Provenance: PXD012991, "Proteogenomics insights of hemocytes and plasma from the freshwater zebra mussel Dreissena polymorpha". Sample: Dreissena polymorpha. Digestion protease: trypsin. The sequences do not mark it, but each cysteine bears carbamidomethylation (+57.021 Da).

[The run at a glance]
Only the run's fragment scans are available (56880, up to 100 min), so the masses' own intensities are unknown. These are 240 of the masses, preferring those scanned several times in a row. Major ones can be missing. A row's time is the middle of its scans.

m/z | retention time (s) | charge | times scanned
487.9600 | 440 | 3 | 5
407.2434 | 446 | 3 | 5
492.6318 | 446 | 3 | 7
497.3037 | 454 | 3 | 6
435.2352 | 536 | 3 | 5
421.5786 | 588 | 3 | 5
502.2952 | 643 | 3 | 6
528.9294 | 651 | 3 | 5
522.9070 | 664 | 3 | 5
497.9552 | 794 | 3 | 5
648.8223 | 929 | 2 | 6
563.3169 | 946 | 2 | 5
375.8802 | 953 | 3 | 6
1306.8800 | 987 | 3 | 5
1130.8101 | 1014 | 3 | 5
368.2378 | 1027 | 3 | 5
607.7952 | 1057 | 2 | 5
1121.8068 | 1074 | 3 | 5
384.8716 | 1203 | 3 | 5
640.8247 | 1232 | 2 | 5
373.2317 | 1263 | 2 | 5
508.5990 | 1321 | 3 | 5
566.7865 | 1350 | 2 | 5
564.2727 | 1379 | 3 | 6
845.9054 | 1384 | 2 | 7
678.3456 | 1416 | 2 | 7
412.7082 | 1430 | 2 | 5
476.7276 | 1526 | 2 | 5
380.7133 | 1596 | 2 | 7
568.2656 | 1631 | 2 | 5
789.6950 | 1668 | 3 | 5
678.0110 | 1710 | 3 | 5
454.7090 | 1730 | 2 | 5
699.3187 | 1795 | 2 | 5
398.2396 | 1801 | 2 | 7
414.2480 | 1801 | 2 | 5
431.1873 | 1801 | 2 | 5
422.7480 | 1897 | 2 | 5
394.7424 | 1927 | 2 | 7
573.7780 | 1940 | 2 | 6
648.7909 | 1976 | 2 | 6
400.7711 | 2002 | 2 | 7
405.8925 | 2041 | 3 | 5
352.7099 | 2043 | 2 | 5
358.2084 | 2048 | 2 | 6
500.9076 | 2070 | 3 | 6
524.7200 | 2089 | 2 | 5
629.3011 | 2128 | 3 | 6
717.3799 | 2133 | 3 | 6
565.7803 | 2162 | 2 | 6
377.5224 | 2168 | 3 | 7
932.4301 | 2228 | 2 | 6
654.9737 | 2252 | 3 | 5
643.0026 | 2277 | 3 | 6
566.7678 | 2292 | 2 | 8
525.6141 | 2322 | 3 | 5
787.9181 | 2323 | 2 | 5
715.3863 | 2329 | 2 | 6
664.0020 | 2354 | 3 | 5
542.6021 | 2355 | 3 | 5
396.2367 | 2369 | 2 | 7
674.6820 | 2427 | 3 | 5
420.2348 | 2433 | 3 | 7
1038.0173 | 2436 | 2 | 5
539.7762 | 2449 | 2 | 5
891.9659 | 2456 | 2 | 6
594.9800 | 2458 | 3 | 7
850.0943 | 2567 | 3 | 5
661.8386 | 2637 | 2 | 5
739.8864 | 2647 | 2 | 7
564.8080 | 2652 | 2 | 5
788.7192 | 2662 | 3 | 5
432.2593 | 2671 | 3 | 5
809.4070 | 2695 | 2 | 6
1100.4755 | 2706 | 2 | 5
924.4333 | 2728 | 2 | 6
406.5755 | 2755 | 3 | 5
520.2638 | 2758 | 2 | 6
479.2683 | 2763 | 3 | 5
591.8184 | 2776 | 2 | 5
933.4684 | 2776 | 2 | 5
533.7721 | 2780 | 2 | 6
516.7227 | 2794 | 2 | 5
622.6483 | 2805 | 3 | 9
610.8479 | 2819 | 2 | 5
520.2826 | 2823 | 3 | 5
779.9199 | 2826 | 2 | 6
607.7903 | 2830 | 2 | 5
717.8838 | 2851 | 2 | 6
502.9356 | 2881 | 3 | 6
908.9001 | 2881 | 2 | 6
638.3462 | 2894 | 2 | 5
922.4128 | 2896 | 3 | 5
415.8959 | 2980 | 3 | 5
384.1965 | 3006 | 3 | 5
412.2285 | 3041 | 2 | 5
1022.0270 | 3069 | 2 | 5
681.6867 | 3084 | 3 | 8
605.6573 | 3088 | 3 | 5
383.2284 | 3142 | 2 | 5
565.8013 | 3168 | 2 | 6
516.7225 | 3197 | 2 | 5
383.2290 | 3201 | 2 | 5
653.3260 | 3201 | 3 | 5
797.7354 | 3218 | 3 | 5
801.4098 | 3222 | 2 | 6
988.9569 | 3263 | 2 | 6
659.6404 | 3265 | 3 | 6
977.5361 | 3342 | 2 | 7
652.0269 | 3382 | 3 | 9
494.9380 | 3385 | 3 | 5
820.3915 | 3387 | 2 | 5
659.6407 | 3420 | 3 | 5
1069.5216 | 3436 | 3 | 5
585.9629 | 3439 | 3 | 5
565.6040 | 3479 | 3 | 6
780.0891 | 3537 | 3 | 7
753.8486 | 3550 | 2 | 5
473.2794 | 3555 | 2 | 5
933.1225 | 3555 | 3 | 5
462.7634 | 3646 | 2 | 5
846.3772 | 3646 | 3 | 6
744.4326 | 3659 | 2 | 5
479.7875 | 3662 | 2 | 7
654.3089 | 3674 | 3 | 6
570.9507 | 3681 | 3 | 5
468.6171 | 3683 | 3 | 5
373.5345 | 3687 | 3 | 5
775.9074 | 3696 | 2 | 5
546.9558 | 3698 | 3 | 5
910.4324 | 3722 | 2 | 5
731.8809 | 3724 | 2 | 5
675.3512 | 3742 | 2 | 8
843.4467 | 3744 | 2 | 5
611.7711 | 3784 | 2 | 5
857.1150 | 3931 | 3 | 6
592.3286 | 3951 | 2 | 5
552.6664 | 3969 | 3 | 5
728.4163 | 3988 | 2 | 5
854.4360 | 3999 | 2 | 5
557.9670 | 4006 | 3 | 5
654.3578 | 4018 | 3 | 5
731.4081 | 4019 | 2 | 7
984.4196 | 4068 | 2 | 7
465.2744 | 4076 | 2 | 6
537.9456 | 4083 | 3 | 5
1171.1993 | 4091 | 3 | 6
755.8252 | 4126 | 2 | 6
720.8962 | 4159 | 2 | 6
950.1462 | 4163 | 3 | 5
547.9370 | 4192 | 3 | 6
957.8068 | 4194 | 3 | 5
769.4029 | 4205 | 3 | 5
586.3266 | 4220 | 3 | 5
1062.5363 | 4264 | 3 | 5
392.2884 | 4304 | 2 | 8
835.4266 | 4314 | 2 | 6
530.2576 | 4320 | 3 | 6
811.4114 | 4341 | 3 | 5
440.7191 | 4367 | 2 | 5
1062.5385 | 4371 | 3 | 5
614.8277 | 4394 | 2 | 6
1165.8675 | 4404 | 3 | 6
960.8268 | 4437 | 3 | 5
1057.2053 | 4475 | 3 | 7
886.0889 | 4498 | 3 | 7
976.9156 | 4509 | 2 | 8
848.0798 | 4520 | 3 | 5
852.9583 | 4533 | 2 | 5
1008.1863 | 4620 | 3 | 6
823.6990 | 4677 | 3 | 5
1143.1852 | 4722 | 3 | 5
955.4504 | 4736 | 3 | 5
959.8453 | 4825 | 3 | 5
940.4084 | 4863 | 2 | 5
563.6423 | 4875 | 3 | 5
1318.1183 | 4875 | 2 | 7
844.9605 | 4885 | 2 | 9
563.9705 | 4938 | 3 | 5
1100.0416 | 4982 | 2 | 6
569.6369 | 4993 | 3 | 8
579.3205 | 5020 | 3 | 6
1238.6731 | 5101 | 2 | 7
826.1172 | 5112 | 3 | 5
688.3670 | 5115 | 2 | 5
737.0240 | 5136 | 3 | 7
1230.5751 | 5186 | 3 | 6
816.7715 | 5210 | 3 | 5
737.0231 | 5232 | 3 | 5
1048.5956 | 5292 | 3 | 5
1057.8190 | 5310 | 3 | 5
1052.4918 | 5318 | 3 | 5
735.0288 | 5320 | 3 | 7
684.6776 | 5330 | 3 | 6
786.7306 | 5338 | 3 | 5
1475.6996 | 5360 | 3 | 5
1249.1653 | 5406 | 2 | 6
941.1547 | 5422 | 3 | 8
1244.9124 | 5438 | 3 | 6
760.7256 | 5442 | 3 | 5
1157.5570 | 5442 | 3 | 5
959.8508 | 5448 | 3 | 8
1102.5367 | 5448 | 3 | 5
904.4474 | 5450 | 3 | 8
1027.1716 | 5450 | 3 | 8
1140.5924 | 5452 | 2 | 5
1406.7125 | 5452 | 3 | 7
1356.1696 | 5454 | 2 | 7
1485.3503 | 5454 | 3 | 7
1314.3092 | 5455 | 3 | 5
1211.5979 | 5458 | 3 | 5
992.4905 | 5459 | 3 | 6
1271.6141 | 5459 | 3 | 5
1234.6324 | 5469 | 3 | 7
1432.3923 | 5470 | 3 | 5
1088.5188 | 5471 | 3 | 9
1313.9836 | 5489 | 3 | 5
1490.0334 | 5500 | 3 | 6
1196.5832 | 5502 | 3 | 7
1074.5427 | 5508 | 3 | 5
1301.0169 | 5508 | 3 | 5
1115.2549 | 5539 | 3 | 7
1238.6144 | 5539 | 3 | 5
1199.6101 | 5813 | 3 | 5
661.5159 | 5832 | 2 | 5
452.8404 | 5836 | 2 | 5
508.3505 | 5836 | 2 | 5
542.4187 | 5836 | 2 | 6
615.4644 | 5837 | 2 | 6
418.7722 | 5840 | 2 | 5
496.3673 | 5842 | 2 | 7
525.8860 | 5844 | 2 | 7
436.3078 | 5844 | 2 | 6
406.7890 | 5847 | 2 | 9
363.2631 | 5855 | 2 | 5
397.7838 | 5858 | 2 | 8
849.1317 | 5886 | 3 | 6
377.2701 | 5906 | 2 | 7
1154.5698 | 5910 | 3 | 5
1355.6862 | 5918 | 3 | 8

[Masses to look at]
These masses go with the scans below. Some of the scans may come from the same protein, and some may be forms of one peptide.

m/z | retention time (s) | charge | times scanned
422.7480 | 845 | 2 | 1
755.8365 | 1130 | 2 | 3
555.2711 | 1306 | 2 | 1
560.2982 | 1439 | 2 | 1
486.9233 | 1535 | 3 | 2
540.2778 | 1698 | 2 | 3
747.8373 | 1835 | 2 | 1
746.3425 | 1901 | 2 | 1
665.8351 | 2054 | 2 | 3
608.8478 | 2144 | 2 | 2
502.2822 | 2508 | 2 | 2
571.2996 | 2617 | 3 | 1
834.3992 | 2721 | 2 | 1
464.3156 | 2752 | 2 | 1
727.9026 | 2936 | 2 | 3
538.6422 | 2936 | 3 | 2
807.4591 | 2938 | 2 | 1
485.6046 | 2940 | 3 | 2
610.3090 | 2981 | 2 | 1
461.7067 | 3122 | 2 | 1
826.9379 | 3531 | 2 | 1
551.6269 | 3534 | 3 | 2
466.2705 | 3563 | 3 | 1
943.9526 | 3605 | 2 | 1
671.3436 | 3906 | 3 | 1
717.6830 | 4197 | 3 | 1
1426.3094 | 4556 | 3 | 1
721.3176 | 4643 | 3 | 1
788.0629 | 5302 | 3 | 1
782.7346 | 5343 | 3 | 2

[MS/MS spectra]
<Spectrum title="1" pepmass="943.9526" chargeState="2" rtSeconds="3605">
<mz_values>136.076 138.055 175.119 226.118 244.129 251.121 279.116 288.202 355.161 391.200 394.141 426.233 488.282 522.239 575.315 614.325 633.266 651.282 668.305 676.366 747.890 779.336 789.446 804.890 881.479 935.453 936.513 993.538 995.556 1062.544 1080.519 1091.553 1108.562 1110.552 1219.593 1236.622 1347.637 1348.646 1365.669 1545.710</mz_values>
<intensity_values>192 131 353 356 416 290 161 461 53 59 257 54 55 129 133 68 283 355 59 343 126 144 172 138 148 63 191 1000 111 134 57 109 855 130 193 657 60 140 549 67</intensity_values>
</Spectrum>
Peak annotations:
  175.119 y1
  288.202 y2
  488.282 y4
  575.315 y5
  676.366 y6
  789.446 y7
  936.513 y8
  993.538 y9
  1108.562 y10
  1236.622 y11
  1365.669 y12
  804.890 y14++
  279.116 b2
  394.141 b3
  522.239 b4
  651.282 b5
  779.336 b6
  1219.593 y11-NH3
  1348.646 y12-NH3
  633.266 b5-H2O
  251.121 a2
  244.129 int. DK
  391.200 int. FDK
Matches:
  MFDKEQN[+0.9840]GFITSAELR: confident
Source protein: EF-hand domain-containing protein (DPMN_078217, A0A9D4BQB1)

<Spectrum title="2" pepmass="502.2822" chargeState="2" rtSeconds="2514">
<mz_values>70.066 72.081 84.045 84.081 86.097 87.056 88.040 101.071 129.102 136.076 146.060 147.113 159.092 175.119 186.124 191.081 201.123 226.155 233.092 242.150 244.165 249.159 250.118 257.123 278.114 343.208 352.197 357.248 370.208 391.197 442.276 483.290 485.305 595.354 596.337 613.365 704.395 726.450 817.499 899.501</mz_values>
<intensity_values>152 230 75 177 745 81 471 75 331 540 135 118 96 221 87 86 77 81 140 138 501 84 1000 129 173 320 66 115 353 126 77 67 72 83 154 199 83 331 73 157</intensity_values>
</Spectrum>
Peak annotations:
  147.113 y1
  244.165 y2
  357.248 y3
  485.305 y4
  613.365 y5
  726.450 y6
  278.114 b2
  391.197 b3
  129.102 y1-H2O
  226.155 y2-H2O
  596.337 y5-NH3
  87.056 a1
  250.118 a2
  242.150 int. IQ
  257.123 int. QQ
  370.208 int. IQQ
  483.290 int. IQQL
  70.066 immonium P
  84.045 immonium Q-NH3
  84.081 immonium K-NH3
  86.097 immonium L/I
  101.071 immonium Q
  136.076 immonium Y
Matches:
  NYIQQLPK: confident
Source protein: mitogen-activated protein kinase (DPMN_122133, A0A9D4JU70)

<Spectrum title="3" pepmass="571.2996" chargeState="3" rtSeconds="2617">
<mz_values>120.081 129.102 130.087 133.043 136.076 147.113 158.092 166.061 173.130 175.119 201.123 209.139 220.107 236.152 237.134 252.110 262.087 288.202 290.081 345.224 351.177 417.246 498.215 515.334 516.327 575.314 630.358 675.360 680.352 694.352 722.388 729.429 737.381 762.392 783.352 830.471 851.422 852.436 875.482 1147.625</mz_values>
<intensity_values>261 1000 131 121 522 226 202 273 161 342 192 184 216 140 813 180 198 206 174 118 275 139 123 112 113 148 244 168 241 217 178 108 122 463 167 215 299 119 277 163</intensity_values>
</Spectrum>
Peak annotations:
  147.113 y1
  417.246 y5
  630.358 y7
  729.429 y8
  830.471 y9
  237.134 b2
  351.177 b3
  498.215 b4
  783.352 b7
  129.102 y1-H2O
  130.087 y1-NH3
  201.123 y2-NH3
  209.139 a2
Matches:
  HVNM[+15.9949]LDGVTVNVAAGAK: confident
Source protein: Large ribosomal subunit protein uL6 (DPMN_097829, A0A9D4LCF1)

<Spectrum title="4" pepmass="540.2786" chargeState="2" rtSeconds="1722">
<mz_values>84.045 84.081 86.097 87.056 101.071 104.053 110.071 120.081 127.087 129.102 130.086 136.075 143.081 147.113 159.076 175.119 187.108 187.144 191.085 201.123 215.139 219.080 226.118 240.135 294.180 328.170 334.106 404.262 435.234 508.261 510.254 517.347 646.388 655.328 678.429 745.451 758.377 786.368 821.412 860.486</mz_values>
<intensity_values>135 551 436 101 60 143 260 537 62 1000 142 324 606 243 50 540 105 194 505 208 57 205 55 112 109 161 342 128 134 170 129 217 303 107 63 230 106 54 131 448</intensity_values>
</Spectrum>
Peak annotations:
  175.119 y1
  404.262 y3
  517.347 y4
  646.388 y5
  745.451 y6
  860.486 y7
  219.080 b2
  334.106 b3
  191.085 a2
  84.045 immonium E-H2O
  84.081 immonium K-NH3
  86.097 immonium L/I
  104.053 immonium M
Matches:
  SMDVEITKR with an M+1 precursor: probable
Source protein: SAM domain-containing protein (DPMN_014139, A0A9D4S2F3)

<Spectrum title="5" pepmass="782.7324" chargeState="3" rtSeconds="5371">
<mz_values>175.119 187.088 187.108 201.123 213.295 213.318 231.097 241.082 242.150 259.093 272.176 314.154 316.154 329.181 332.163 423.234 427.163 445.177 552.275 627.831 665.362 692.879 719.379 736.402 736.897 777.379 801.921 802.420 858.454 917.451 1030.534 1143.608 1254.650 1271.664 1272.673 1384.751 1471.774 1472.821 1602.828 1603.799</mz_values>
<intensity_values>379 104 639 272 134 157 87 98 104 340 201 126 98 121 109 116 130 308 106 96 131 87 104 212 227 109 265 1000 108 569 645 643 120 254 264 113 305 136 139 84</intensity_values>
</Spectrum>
Peak annotations:
  175.119 y1
  423.234 y3
  552.275 y4
  665.362 y5
  802.420 y6
  917.451 y7
  1030.534 y8
  1143.608 y9
  1271.664 y10
  1384.751 y11
  692.879 y11++
  1471.774 y12
  736.402 y12++
  1602.828 y13
  801.921 y13++
  858.454 y14++
  187.108 b2
  316.154 b3
  1254.650 y10-NH3
  627.831 y10-NH3++
  201.123 int. SL
  231.097 int. ET
  241.082 int. EE-H2O
  242.150 int. LQ
  259.093 int. EE
  314.154 int. LMS-H2O
  329.181 int. SLQ
  332.163 int. LMS
  1272.673 y10 M+1
Matches:
  SVEEWLMSLQLLDHLETFR: confident
Source protein: SAM domain-containing protein (DPMN_014139, A0A9D4S2F3)

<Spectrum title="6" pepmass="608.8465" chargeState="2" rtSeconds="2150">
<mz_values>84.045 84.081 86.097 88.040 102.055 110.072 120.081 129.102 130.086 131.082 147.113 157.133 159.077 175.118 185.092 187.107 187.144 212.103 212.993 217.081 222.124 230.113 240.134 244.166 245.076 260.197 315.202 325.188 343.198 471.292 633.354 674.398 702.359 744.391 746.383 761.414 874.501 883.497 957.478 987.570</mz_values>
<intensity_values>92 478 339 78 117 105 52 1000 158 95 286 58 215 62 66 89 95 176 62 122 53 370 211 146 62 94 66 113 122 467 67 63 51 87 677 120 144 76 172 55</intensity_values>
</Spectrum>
Peak annotations:
  147.113 y1
  633.354 y6
  761.414 y7
  874.501 y8
  159.077 b2
  230.113 b3
  343.198 b4
  129.102 y1-H2O
  130.086 y1-NH3
  744.391 y7-NH3
  212.103 b3-H2O
  325.188 b4-H2O
  131.082 a2
  315.202 a4
  84.045 immonium Q-NH3
  84.081 immonium K-NH3
  86.097 immonium L/I
Matches:
  SAALIQQSTAVK: confident
Source protein: Large ribosomal subunit protein uL6 (DPMN_097829, A0A9D4LCF1)

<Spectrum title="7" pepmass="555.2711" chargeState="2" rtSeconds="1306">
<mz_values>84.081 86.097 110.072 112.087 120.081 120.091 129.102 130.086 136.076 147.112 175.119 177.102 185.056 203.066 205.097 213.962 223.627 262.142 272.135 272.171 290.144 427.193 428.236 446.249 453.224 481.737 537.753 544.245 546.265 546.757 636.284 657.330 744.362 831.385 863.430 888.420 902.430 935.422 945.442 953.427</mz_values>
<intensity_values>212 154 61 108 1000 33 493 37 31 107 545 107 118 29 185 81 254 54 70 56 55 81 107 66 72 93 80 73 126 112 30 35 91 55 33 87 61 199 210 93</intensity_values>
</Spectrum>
Peak annotations: -
Matches: no peptide assigned

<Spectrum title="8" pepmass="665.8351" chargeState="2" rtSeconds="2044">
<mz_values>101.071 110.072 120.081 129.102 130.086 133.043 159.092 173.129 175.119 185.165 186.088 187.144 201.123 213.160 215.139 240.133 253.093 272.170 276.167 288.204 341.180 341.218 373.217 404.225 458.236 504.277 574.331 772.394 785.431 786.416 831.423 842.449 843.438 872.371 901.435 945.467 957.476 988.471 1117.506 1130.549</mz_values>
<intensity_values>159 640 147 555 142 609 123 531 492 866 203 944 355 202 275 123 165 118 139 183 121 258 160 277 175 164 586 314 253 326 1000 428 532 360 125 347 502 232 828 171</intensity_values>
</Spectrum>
Peak annotations:
  175.119 y1
  288.204 y2
  504.277 y4
  831.423 y7
  945.467 y8
  1130.549 y10
  201.123 b2
  240.133 b3-H2O
  173.129 a2
  101.071 immonium Q
Matches:
  SLGQNPTESEIR: confident
Source protein: EF-hand domain-containing protein (DPMN_078217, A0A9D4BQB1)

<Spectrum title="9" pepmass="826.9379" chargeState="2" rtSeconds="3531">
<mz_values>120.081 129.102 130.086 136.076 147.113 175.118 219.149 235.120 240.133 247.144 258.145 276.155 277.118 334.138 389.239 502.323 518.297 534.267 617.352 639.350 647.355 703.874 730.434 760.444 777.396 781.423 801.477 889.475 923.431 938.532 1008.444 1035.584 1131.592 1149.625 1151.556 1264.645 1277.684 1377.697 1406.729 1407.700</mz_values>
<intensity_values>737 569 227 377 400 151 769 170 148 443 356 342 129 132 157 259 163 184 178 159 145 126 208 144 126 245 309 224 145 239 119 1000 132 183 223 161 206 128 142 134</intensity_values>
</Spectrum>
Peak annotations:
  147.113 y1
  276.155 y2
  389.239 y3
  502.323 y4
  617.352 y5
  730.434 y6
  801.477 y7
  938.532 y8
  1035.584 y9
  518.297 y9++
  1149.625 y10
  1277.684 y12
  639.350 y12++
  1406.729 y13
  703.874 y13++
  777.396 y14++
  247.144 b2
  923.431 b9
  1151.556 b11
  129.102 y1-H2O
  130.086 y1-NH3
  258.145 y2-H2O
  219.149 a2
  235.120 int. PH
  277.118 int. FE
  334.138 int. FEG
  534.267 int. PHAID
  647.355 int. PHAIDL
  120.081 immonium F
Matches:
  VFEGANPHAIDLLEK: confident
Source protein: mitogen-activated protein kinase (DPMN_122133, A0A9D4JU70)

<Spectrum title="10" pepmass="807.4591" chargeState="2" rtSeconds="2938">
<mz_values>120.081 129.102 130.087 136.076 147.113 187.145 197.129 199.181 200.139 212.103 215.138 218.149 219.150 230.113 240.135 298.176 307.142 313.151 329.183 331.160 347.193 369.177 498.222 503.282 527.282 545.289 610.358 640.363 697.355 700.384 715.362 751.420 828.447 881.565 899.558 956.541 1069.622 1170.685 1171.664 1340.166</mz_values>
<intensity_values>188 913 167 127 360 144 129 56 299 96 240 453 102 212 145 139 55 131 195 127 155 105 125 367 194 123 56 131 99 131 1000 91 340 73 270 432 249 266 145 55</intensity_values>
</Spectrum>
Peak annotations:
  147.113 y1
  218.149 y2
  347.193 y3
  503.282 y5
  715.362 y7
  828.447 y8
  956.541 y9
  1069.622 y10
  1170.685 y11
  700.384 y13++
  215.138 b2
  545.289 b5
  899.558 b8
  129.102 y1-H2O
  130.087 y1-NH3
  200.139 y2-H2O
  329.183 y3-H2O
  697.355 y7-H2O
  197.129 b2-H2O
  298.176 b3-H2O
  527.282 b5-H2O
  640.363 b6-H2O
  187.145 a2
  212.103 int. TQ-H2O
  230.113 int. TQ
  313.151 int. TTQ-H2O
  331.160 int. TTQ
  369.177 int. PDGV
  498.222 int. PDGVE
Matches:
  LTTQTIKIPDGVEAK: confident
Source protein: Large ribosomal subunit protein uL6 (DPMN_097829, A0A9D4LCF1)

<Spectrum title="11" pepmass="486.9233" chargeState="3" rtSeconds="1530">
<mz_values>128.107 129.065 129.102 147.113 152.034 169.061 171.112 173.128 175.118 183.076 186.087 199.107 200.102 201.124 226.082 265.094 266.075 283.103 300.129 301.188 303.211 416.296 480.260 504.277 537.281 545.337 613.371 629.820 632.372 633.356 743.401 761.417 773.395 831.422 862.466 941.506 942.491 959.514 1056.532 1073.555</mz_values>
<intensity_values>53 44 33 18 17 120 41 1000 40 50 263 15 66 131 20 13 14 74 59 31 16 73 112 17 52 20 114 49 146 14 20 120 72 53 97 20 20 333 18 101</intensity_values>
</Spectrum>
Compared with scan 8, this peptide measures about 128.09 Da heavier. Shared peaks include scan 8's b2. Moved by the same mass: that scan's y1 to 303.211 (y2 here), y2 to 416.296 (y3 here), y4 to 632.372 (y5 here), y7 to 959.514 (y8 here), y8 to 1073.555 (y9 here).
Peak annotations:
  147.113 y1
  303.211 y2
  416.296 y3
  545.337 y4
  632.372 y5
  761.417 y6
  862.466 y7
  959.514 y8
  480.260 y8++
  1073.555 y9
  537.281 y9++
  629.820 y11++
  201.124 b2
  129.102 y1-H2O
  743.401 y6-H2O
  941.506 y8-H2O
  942.491 y8-NH3
  1056.532 y9-NH3
  173.128 a2
  171.112 int. LG
  186.087 int. GQ
  199.107 int. PT
  300.129 int. GQN
Matches:
  SLGQNPTESEIRK: confident
Source protein: EF-hand domain-containing protein (DPMN_078217, A0A9D4BQB1)

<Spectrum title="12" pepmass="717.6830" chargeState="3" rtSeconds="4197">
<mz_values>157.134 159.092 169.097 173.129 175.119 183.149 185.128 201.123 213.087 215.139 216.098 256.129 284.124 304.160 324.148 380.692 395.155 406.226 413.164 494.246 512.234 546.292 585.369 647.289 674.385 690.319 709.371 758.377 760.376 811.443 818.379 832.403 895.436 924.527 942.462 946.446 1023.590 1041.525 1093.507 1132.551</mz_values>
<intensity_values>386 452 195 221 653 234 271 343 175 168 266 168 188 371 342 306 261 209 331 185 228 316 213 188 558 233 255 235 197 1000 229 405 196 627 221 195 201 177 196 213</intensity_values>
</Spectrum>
Peak annotations:
  175.119 y1
  690.319 y5
  818.379 y6
  946.446 y7
  1093.507 y8
  647.289 b6
  324.148 b6++
  760.376 b7
  380.692 b7++
  494.246 b9++
  1041.525 b10-NH3
  159.092 immonium W
Matches:
  HSDHVALLNAFQQWEEAR: probable
Source protein: RNA helicase (DPMN_179604, A0A9D4EGF5)

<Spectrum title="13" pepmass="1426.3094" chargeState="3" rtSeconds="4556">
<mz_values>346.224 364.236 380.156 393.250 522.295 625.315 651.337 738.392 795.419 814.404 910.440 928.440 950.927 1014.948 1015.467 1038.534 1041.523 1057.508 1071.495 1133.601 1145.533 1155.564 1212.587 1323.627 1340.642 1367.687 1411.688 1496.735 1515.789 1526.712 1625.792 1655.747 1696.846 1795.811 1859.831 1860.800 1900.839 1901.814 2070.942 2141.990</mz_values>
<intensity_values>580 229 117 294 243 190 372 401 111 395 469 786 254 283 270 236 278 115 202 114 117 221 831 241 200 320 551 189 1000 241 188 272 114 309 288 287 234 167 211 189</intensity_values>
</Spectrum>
Peak annotations:
  393.250 y3
  522.295 y4
  651.337 y5
  814.404 y6
  928.440 y7
  1041.523 y8
  1155.564 y9
  1212.587 y10
  1340.642 y11
  1411.688 y12
  1526.712 y13
  1655.747 y14
  1859.831 y16
  364.236 b3
  625.315 b5
  738.392 b6
  795.419 b7
  910.440 b8
  1038.534 b9
  1367.687 b12
  1496.735 b13
  1625.792 b14
  1900.839 b16
  950.927 b16++
  1014.948 b17++
  2141.990 b18
  1071.495 b18++
  1323.627 y11-NH3
  1795.811 y16-CH4SO
  2070.942 y18-CH4SO
  346.224 b3-H2O
  1133.601 b10-H2O
Matches:
  HILTCLGDKLTDEECDQLFQGM[+15.9949]EDAQGNINYEEFVK with an M+1 precursor: probable
  HILTCLGDKLTDEECDQLFQ[+0.9840]GM[+15.9949]EDAQGNINYEEFVK: unlikely
Deamidation and a 13C precursor both add about 1 Da.
Source protein: EF-hand domain-containing protein (DPMN_078217, A0A9D4BQB1)

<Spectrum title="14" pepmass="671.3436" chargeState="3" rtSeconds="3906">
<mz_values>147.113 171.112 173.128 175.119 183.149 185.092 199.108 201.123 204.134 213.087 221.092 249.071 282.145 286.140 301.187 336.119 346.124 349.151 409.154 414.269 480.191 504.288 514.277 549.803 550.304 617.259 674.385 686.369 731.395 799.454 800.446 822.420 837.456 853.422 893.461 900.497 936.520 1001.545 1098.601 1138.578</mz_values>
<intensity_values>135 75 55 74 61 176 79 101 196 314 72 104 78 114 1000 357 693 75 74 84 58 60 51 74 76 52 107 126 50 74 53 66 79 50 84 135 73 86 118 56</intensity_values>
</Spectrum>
Peak annotations:
  249.071 y2
  346.124 y3
  504.288 b4
  674.385 b6
  837.456 b7
  936.520 b8
  1138.578 b10
  286.140 int. LDG
Matches:
  KFLDGIYVSDKTTVVPDD: probable
Source protein: Large ribosomal subunit protein uL6 (DPMN_097829, A0A9D4LCF1)
Apparently also in the isolation window: YGDLANYMIPGK (2+), giving y1 147.113, y2 204.134, b2 221.092, y3 301.187, b3 336.119, y4 414.269, y7 822.420, y8 893.461

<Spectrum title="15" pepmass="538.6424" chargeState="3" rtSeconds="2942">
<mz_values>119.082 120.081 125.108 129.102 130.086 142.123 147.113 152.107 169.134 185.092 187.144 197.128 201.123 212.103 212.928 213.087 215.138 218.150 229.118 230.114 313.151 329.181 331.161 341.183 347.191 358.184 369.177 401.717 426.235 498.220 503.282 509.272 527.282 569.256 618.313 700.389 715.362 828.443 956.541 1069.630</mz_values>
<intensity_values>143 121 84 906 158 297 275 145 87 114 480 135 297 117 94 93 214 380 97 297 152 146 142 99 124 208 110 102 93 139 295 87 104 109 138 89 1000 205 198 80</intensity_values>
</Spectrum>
The same neutral mass as scan 10, at another charge and at about the same time. Recurring here: scan 10's y2, y3, y5, y7, y8, y9, y10 and y13++.
Peak annotations:
  147.113 y1
  218.150 y2
  347.191 y3
  503.282 y5
  618.313 y6
  715.362 y7
  358.184 y7++
  828.443 y8
  956.541 y9
  1069.630 y10
  700.389 y13++
  215.138 b2
  129.102 y1-H2O
  130.086 y1-NH3
  201.123 y2-NH3
  329.181 y3-H2O
  197.128 b2-H2O
  426.235 b4-H2O
  527.282 b5-H2O
  187.144 a2
  185.092 int. PD-CO
  212.103 int. TQ-H2O
  213.087 int. PD
  229.118 int. VE
  230.114 int. TQ
  313.151 int. TTQ-H2O
  331.161 int. TTQ
  369.177 int. PDGV
  498.220 int. PDGVE
  569.256 int. PDGVEA
Matches:
  LTTQTIKIPDGVEAK: confident
Source protein: Large ribosomal subunit protein uL6 (DPMN_097829, A0A9D4LCF1)

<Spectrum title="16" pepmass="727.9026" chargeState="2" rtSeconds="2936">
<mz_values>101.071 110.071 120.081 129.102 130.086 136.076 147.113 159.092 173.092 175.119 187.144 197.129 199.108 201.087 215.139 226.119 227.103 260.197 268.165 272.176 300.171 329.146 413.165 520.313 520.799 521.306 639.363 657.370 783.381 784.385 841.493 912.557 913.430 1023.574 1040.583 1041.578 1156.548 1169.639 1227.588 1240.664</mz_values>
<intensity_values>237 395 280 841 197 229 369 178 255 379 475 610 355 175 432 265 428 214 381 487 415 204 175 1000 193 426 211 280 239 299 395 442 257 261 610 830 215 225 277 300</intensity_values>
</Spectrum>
Peak annotations:
  147.113 y1
  260.197 y2
  520.313 y4
  657.370 y5
  841.493 y7
  1040.583 y9
  520.799 y9++
  1169.639 y10
  1240.664 y11
  215.139 b2
  129.102 y1-H2O
  130.086 y1-NH3
  197.129 b2-H2O
  268.165 b3-H2O
  187.144 a2
  173.092 int. TA
  201.087 int. AE
  329.146 int. AEQ
  101.071 immonium Q
  110.071 immonium H
  136.076 immonium Y
Matches:
  ITAEQALAHPYLK: confident
Source protein: mitogen-activated protein kinase (DPMN_122133, A0A9D4JU70)

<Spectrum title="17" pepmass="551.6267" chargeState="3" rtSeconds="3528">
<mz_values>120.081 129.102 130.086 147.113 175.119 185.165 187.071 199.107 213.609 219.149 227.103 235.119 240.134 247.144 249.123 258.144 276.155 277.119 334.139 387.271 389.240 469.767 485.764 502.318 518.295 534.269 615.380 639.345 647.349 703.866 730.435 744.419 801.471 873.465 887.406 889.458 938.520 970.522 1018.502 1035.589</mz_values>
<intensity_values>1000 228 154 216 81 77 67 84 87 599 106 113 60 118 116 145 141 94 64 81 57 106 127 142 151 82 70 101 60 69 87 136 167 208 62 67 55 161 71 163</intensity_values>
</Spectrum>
The same neutral mass as scan 9, at another charge and at about the same time. Recurring here: scan 9's y4, y6, y7, y8, y9, y9++, y12++ and y13++.
Peak annotations:
  147.113 y1
  276.155 y2
  389.240 y3
  502.318 y4
  730.435 y6
  801.471 y7
  938.520 y8
  469.767 y8++
  1035.589 y9
  518.295 y9++
  639.345 y12++
  703.866 y13++
  247.144 b2
  129.102 y1-H2O
  130.086 y1-NH3
  258.144 y2-H2O
  1018.502 b10-H2O
  219.149 a2
  187.071 int. EG
  235.119 int. PH
  249.123 int. FE-CO
  277.119 int. FE
  334.139 int. FEG
  534.269 int. PHAID
  647.349 int. PHAIDL
  120.081 immonium F
Matches:
  VFEGANPHAIDLLEK: confident
Source protein: mitogen-activated protein kinase (DPMN_122133, A0A9D4JU70)

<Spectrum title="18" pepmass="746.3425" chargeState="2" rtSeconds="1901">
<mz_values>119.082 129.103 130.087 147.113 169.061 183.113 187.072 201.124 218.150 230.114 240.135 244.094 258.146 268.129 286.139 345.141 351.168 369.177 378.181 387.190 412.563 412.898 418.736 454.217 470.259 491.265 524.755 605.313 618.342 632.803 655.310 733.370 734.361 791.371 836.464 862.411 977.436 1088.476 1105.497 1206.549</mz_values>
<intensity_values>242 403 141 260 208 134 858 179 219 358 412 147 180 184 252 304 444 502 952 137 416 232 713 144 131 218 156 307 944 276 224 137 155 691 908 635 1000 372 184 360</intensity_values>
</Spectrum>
Peak annotations: -
Matches: unknown

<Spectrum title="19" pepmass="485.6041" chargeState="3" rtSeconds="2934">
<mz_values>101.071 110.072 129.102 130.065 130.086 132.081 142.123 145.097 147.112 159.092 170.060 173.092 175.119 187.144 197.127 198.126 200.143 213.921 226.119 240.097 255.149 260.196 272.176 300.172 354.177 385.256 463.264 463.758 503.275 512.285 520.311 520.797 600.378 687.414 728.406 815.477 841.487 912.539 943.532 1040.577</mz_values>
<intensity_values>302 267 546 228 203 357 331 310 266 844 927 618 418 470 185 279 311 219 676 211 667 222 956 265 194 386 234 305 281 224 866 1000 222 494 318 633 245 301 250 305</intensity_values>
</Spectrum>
Same neutral mass as scan 16, at another charge and at about the same time. The peaks in common include that scan's y1, y2, y4, y7, y9 and y9++.
Peak annotations:
  147.112 y1
  260.196 y2
  520.311 y4
  728.406 y6
  841.487 y7
  1040.577 y9
  520.797 y9++
  129.102 y1-H2O
  130.086 y1-NH3
  512.285 y9-NH3++
  197.127 b2-H2O
  187.144 a2
  101.071 immonium Q
  110.072 immonium H
Matches:
  ITAEQALAHPYLK: confident
Source protein: mitogen-activated protein kinase (DPMN_122133, A0A9D4JU70)
Apparently also in the isolation window: WLLPQQSSKPLR (3+), giving y1 175.119, b2 300.172, y3 385.256, y5 600.378, y6 687.414, y8 943.532

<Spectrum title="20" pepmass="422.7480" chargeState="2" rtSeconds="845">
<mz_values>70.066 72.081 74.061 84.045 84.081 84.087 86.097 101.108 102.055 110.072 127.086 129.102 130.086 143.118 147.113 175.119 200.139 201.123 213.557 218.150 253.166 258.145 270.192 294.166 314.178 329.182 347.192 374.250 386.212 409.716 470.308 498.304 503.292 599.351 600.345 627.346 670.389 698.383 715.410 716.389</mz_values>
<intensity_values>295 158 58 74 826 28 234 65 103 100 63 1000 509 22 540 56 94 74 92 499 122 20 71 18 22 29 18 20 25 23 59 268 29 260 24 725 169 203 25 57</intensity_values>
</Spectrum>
Peak annotations:
  147.113 y1
  218.150 y2
  347.192 y3
  498.304 b4
  627.346 b5
  314.178 b5++
  698.383 b6
  129.102 y1-H2O
  130.086 y1-NH3
  200.139 y2-H2O
  329.182 y3-H2O
  599.351 y5-NH3
  201.123 a2
  470.308 a4
  670.389 a6
  270.192 int. IR
  84.045 immonium E-H2O
  84.081 immonium K-NH3
  86.097 immonium L/I
  101.108 immonium K
  102.055 immonium E
Matches:
  DIRIEAK: possible

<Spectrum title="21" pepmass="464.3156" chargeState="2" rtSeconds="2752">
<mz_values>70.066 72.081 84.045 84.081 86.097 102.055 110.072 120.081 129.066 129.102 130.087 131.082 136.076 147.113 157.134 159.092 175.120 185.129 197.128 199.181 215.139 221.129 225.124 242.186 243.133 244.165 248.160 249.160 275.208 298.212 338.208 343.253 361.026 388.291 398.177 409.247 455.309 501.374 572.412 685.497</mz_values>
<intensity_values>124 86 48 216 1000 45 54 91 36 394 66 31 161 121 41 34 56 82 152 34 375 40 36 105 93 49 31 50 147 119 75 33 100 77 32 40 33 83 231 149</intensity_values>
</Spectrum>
Peak annotations:
  147.113 y1
  275.208 y2
  388.291 y3
  501.374 y4
  572.412 y5
  685.497 y6
  343.253 y6++
  243.133 b2
  129.102 y1-H2O
  130.087 y1-NH3
  225.124 b2-H2O
  338.208 b3-H2O
  409.247 b4-H2O
  102.055 a1
  215.139 a2
  455.309 prec-H2O++
  157.134 int. IA-CO
  185.129 int. IA
  242.186 int. LK
  298.212 int. IIA
  84.045 immonium E-H2O
  84.081 immonium K-NH3
  86.097 immonium L/I
Matches:
  EIIALLKK: confident
Source protein: DJ-1/PfpI domain-containing protein (DPMN_169386, A0A9D4DUK1)

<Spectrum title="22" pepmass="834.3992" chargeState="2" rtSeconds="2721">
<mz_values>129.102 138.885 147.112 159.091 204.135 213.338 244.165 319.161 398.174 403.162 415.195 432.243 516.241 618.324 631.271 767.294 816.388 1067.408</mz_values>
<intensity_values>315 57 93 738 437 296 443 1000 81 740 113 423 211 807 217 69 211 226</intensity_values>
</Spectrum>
Peak annotations: -
Matches: none found

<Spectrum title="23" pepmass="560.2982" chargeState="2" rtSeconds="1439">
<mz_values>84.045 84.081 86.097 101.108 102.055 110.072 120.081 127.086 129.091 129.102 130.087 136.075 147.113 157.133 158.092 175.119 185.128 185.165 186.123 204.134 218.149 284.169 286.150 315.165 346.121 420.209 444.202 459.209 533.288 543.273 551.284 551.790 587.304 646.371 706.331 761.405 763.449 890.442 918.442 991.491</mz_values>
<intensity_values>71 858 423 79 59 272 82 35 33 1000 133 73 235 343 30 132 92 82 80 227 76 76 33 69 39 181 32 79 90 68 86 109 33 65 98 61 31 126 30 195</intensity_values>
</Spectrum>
Peak annotations:
  147.113 y1
  204.134 y2
  420.209 y4
  533.288 y5
  646.371 y6
  761.405 y7
  890.442 y8
  991.491 y9
  587.304 b5
  129.102 y1-H2O
  130.087 y1-NH3
  186.123 y2-H2O
  315.165 y3-H2O
  101.108 a1
  551.284 prec-H2O++
  551.790 prec-NH3++
  346.121 int. TED
  459.209 int. TEDL
  84.045 immonium E-H2O
  84.081 immonium K-NH3
  86.097 immonium L/I
  102.055 immonium E
Matches:
  KTEDLISEGK: confident
Source protein: Exocyst complex component Sec6 (DPMN_183114, A0A9D4DH04)

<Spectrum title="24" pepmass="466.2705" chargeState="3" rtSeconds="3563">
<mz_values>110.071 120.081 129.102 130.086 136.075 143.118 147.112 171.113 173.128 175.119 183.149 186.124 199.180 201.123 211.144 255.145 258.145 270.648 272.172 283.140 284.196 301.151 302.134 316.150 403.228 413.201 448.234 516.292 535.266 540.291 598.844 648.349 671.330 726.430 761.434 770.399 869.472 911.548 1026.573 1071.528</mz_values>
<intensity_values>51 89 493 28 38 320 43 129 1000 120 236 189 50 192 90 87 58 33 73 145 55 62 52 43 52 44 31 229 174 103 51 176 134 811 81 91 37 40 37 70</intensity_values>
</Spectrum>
Peak annotations:
  175.119 y1
  272.172 y2
  516.292 y4
  726.430 y6
  911.548 y8
  1026.573 y9
  598.844 y11++
  201.123 b2
  258.145 b3
  255.145 y2-NH3
  173.128 a2
  143.118 int. LG-CO
  171.113 int. LG
  186.124 int. GK
  284.196 int. LGI
  301.151 int. DGK
  120.081 immonium F
Matches:
  SLGIDGKPLPFPR: confident
Source protein: Uncharacterized protein (DPMN_186332, A0A9D4DPH2)
Apparently also in the isolation window: IPLSDVVMHVER (3+), giving b2 211.144, y3 403.228, y4 540.291, y5 671.330, y6 770.399, y7 869.472, y9 1071.528

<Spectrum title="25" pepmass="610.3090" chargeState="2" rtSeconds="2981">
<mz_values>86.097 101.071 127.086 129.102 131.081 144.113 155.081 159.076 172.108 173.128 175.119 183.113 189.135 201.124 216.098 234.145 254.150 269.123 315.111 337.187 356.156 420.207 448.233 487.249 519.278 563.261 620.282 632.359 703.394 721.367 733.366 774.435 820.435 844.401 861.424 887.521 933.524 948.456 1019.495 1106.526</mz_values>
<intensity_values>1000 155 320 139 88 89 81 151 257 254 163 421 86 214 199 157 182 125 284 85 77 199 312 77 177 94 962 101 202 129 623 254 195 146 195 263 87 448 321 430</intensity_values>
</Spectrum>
Peak annotations:
  175.119 y1
  448.233 y3
  563.261 y4
  620.282 y5
  733.366 y6
  861.424 y7
  948.456 y8
  1019.495 y9
  1106.526 y10
  201.124 b2
  487.249 b5
  844.401 y7-NH3
  183.113 b2-H2O
  254.150 b3-H2O
  173.128 a2
  131.081 int. SA-CO
  159.076 int. SA
  86.097 immonium L/I
  101.071 immonium Q
Matches:
  ISASQLGDCLR: confident
Source protein: EF-hand domain-containing protein (DPMN_078217, A0A9D4BQB1)
Apparently also in the isolation window: GASAIVMTGGLSR (2+), giving b3 216.098, y7 721.367, y8 820.435, y9 933.524

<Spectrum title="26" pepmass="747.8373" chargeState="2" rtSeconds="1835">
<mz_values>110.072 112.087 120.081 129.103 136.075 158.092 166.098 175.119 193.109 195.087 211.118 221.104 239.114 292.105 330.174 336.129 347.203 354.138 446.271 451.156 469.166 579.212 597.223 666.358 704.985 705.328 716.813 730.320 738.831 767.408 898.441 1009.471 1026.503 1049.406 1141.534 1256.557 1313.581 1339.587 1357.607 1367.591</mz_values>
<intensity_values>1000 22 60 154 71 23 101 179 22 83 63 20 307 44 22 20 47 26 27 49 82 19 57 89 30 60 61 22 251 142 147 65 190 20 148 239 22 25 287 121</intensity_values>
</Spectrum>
Peak annotations:
  175.119 y1
  347.203 y3
  446.271 y4
  666.358 y6
  767.408 y7
  898.441 y8
  1026.503 y9
  1141.534 y10
  1256.557 y11
  1357.607 y12
  239.114 b2
  354.138 b3
  469.166 b4
  597.223 b5
  1049.406 b9
  158.092 y1-NH3
  330.174 y3-NH3
  1009.471 y9-NH3
  1339.587 y12-H2O
  221.104 b2-H2O
  336.129 b3-H2O
  451.156 b4-H2O
  579.212 b5-H2O
  211.118 a2
  738.831 prec-H2O++
  110.072 immonium H
  112.087 immonium R-NH3
  136.075 immonium Y
Matches:
  HTDDQMTGYVATR: confident
Source protein: mitogen-activated protein kinase (DPMN_122133, A0A9D4JU70)

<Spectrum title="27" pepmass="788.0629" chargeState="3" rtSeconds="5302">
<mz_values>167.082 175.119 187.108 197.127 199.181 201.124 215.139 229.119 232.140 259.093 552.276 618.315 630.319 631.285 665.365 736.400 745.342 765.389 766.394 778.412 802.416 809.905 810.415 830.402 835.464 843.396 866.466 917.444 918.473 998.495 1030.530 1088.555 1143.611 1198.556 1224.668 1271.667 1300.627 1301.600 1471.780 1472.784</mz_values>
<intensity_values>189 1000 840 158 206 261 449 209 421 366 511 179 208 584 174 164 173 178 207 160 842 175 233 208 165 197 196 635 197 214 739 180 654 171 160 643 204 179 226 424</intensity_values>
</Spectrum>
Compared with scan 5, the neutral mass is about 15.99 Da heavier. The peaks in common include scan 5's y5, y6, y7, y8, y9, y10, y12 and y12++. Shifted by that mass, divided by the ion's charge: that scan's y13++ to 809.905, y14++ to 866.466.
Peak annotations:
  175.119 y1
  552.276 y4
  665.365 y5
  802.416 y6
  917.444 y7
  1030.530 y8
  1143.611 y9
  1271.667 y10
  1471.780 y12
  736.400 y12++
  809.905 y13++
  866.466 y14++
  1088.555 y17++
  187.108 b2
  631.285 b5
  201.124 int. SL
  229.119 int. VE
  259.093 int. EE
Matches:
  SVEEWLM[+15.9949]SLQLLDHLETFR: confident
Source protein: SAM domain-containing protein (DPMN_014139, A0A9D4S2F3)

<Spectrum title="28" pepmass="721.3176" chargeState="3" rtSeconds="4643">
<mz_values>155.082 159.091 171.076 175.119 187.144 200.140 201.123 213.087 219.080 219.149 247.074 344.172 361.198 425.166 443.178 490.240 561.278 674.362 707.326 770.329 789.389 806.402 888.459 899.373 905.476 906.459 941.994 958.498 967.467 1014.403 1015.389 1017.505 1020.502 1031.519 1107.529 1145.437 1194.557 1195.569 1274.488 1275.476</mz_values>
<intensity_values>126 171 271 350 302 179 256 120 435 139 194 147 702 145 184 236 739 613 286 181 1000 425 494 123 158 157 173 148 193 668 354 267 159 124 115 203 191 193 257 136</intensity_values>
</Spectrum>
Peak annotations:
  175.119 y1
  361.198 y2
  490.240 y3
  561.278 y4
  674.362 y5
  789.389 y6
  888.459 y7
  1017.505 y8
  770.329 b6
  899.373 b7
  1014.403 b8
  1145.437 b9
  1274.488 b10
  344.172 y2-NH3
  219.080 int. DM-CO
  247.074 int. DM
  159.091 immonium W
Matches:
  KYDESFEDMEVDIAEWR: confident
Source protein: mitogen-activated protein kinase (DPMN_122133, A0A9D4JU70)

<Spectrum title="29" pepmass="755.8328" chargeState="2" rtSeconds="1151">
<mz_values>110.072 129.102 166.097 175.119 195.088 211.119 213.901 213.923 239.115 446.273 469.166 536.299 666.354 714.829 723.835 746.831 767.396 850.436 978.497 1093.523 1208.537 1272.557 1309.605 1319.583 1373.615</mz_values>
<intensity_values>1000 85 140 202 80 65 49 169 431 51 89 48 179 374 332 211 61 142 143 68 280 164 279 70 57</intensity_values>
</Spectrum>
Compared with scan 26, the neutral mass is about 15.99 Da heavier. Recurring here: that scan's b2, b4, y1, y4, y6 and y7. Shifted by that mass: scan 26's y11 to 1272.557, y12 to 1373.615.
Peak annotations:
  175.119 y1
  446.273 y4
  666.354 y6
  767.396 y7
  1272.557 y11
  1373.615 y12
  239.115 b2
  469.166 b4
  850.436 y8-CH4SO
  978.497 y9-CH4SO
  1093.523 y10-CH4SO
  1309.605 y12-CH4SO
  211.119 a2
  723.835 prec-CH4SO++
  746.831 prec-H2O++
  110.072 immonium H
Matches:
  HTDDQM[+15.9949]TGYVATR: confident
Source protein: mitogen-activated protein kinase (DPMN_122133, A0A9D4JU70)

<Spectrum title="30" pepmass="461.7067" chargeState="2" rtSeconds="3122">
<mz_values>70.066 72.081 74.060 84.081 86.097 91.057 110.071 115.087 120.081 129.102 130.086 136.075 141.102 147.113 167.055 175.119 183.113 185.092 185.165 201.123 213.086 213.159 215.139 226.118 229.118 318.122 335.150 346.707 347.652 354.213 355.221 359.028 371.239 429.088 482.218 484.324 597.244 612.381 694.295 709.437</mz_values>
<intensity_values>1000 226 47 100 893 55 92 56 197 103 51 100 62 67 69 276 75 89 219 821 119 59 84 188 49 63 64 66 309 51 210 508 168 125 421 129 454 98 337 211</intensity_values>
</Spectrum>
Peak annotations:
  175.119 y1
  335.150 y2
  482.218 y3
  597.244 y4
  694.295 y5
  347.652 y5++
  229.118 b2
  318.122 y2-NH3
  201.123 a2
  185.092 int. PD-CO
  213.086 int. PD
  70.066 immonium P
  86.097 immonium L/I
  120.081 immonium F
Matches:
  DLPDFCR: confident
Source protein: DJ-1/PfpI domain-containing protein (DPMN_169386, A0A9D4DUK1)

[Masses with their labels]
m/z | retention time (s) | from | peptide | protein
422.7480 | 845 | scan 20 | DIRIEAK (uncertain) | -
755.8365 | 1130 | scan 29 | HTDDQM[+15.9949]TGYVATR | mitogen-activated protein kinase (A0A9D4JU70)
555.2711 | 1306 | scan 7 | unassigned | -
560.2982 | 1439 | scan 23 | KTEDLISEGK | Exocyst complex component Sec6 (A0A9D4DH04)
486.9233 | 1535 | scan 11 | SLGQNPTESEIRK | EF-hand domain-containing protein (A0A9D4BQB1)
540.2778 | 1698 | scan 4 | SMDVEITKR with an M+1 precursor | SAM domain-containing protein (A0A9D4S2F3)
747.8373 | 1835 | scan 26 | HTDDQMTGYVATR | mitogen-activated protein kinase (A0A9D4JU70)
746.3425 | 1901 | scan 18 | unassigned | -
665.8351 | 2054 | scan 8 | SLGQNPTESEIR | EF-hand domain-containing protein (A0A9D4BQB1)
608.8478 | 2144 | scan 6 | SAALIQQSTAVK | Large ribosomal subunit protein uL6 (A0A9D4LCF1)
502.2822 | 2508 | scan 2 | NYIQQLPK | mitogen-activated protein kinase (A0A9D4JU70)
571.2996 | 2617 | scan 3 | HVNM[+15.9949]LDGVTVNVAAGAK | Large ribosomal subunit protein uL6 (A0A9D4LCF1)
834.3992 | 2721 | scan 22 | unassigned | -
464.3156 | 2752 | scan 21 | EIIALLKK | DJ-1/PfpI domain-containing protein (A0A9D4DUK1)
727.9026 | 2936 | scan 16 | ITAEQALAHPYLK | mitogen-activated protein kinase (A0A9D4JU70)
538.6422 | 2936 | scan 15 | LTTQTIKIPDGVEAK | Large ribosomal subunit protein uL6 (A0A9D4LCF1)
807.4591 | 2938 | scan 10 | LTTQTIKIPDGVEAK | Large ribosomal subunit protein uL6 (A0A9D4LCF1)
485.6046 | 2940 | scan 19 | ITAEQALAHPYLK | mitogen-activated protein kinase (A0A9D4JU70)
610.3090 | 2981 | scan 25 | ISASQLGDCLR | EF-hand domain-containing protein (A0A9D4BQB1)
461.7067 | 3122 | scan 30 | DLPDFCR | DJ-1/PfpI domain-containing protein (A0A9D4DUK1)
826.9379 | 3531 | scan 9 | VFEGANPHAIDLLEK | mitogen-activated protein kinase (A0A9D4JU70)
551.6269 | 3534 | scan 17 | VFEGANPHAIDLLEK | mitogen-activated protein kinase (A0A9D4JU70)
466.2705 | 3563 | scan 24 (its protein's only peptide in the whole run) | SLGIDGKPLPFPR | Uncharacterized protein (A0A9D4DPH2) (rests on one peptide)
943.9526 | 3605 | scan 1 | MFDKEQN[+0.9840]GFITSAELR | EF-hand domain-containing protein (A0A9D4BQB1)
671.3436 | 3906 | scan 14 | KFLDGIYVSDKTTVVPDD | Large ribosomal subunit protein uL6 (A0A9D4LCF1)
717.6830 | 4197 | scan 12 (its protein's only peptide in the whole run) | HSDHVALLNAFQQWEEAR | RNA helicase (A0A9D4EGF5) (rests on one peptide)
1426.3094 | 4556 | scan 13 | HILTCLGDKLTDEECDQLFQGM[+15.9949]EDAQGNINYEEFVK with an M+1 precursor | EF-hand domain-containing protein (A0A9D4BQB1)
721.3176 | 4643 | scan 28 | KYDESFEDMEVDIAEWR | mitogen-activated protein kinase (A0A9D4JU70)
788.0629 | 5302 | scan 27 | SVEEWLM[+15.9949]SLQLLDHLETFR | SAM domain-containing protein (A0A9D4S2F3)
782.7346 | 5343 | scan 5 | SVEEWLMSLQLLDHLETFR | SAM domain-containing protein (A0A9D4S2F3)

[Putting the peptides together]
- Scans 1, 8, 11, 13 and 25: 5 peptides of EF-hand domain-containing protein (DPMN_078217, A0A9D4BQB1). These scans cover residues 27-50 and 91-142 of its 147 residues.
- Scans 2, 9, 16, 17, 19, 26, 28 and 29: 5 peptides of mitogen-activated protein kinase (DPMN_122133, A0A9D4JU70). These scans cover residues 177-189, 260-267, 276-290, 300-312 and 325-341 of its 360 residues.
- Scans 3, 6, 10, 14 and 15: 4 peptides of Large ribosomal subunit protein uL6 (DPMN_097829, A0A9D4LCF1). These scans cover residues 5-19, 123-139, 155-166 and 172-189 of its 189 residues.
- Scans 4, 5 and 27: 2 peptides of SAM domain-containing protein (DPMN_014139, A0A9D4S2F3). These scans cover residues 259-267 and 411-429 of its 616 residues.
- Scans 21 and 30: 2 peptides of DJ-1/PfpI domain-containing protein (DPMN_169386, A0A9D4DUK1). These scans cover residues 157-171 of its 171 residues.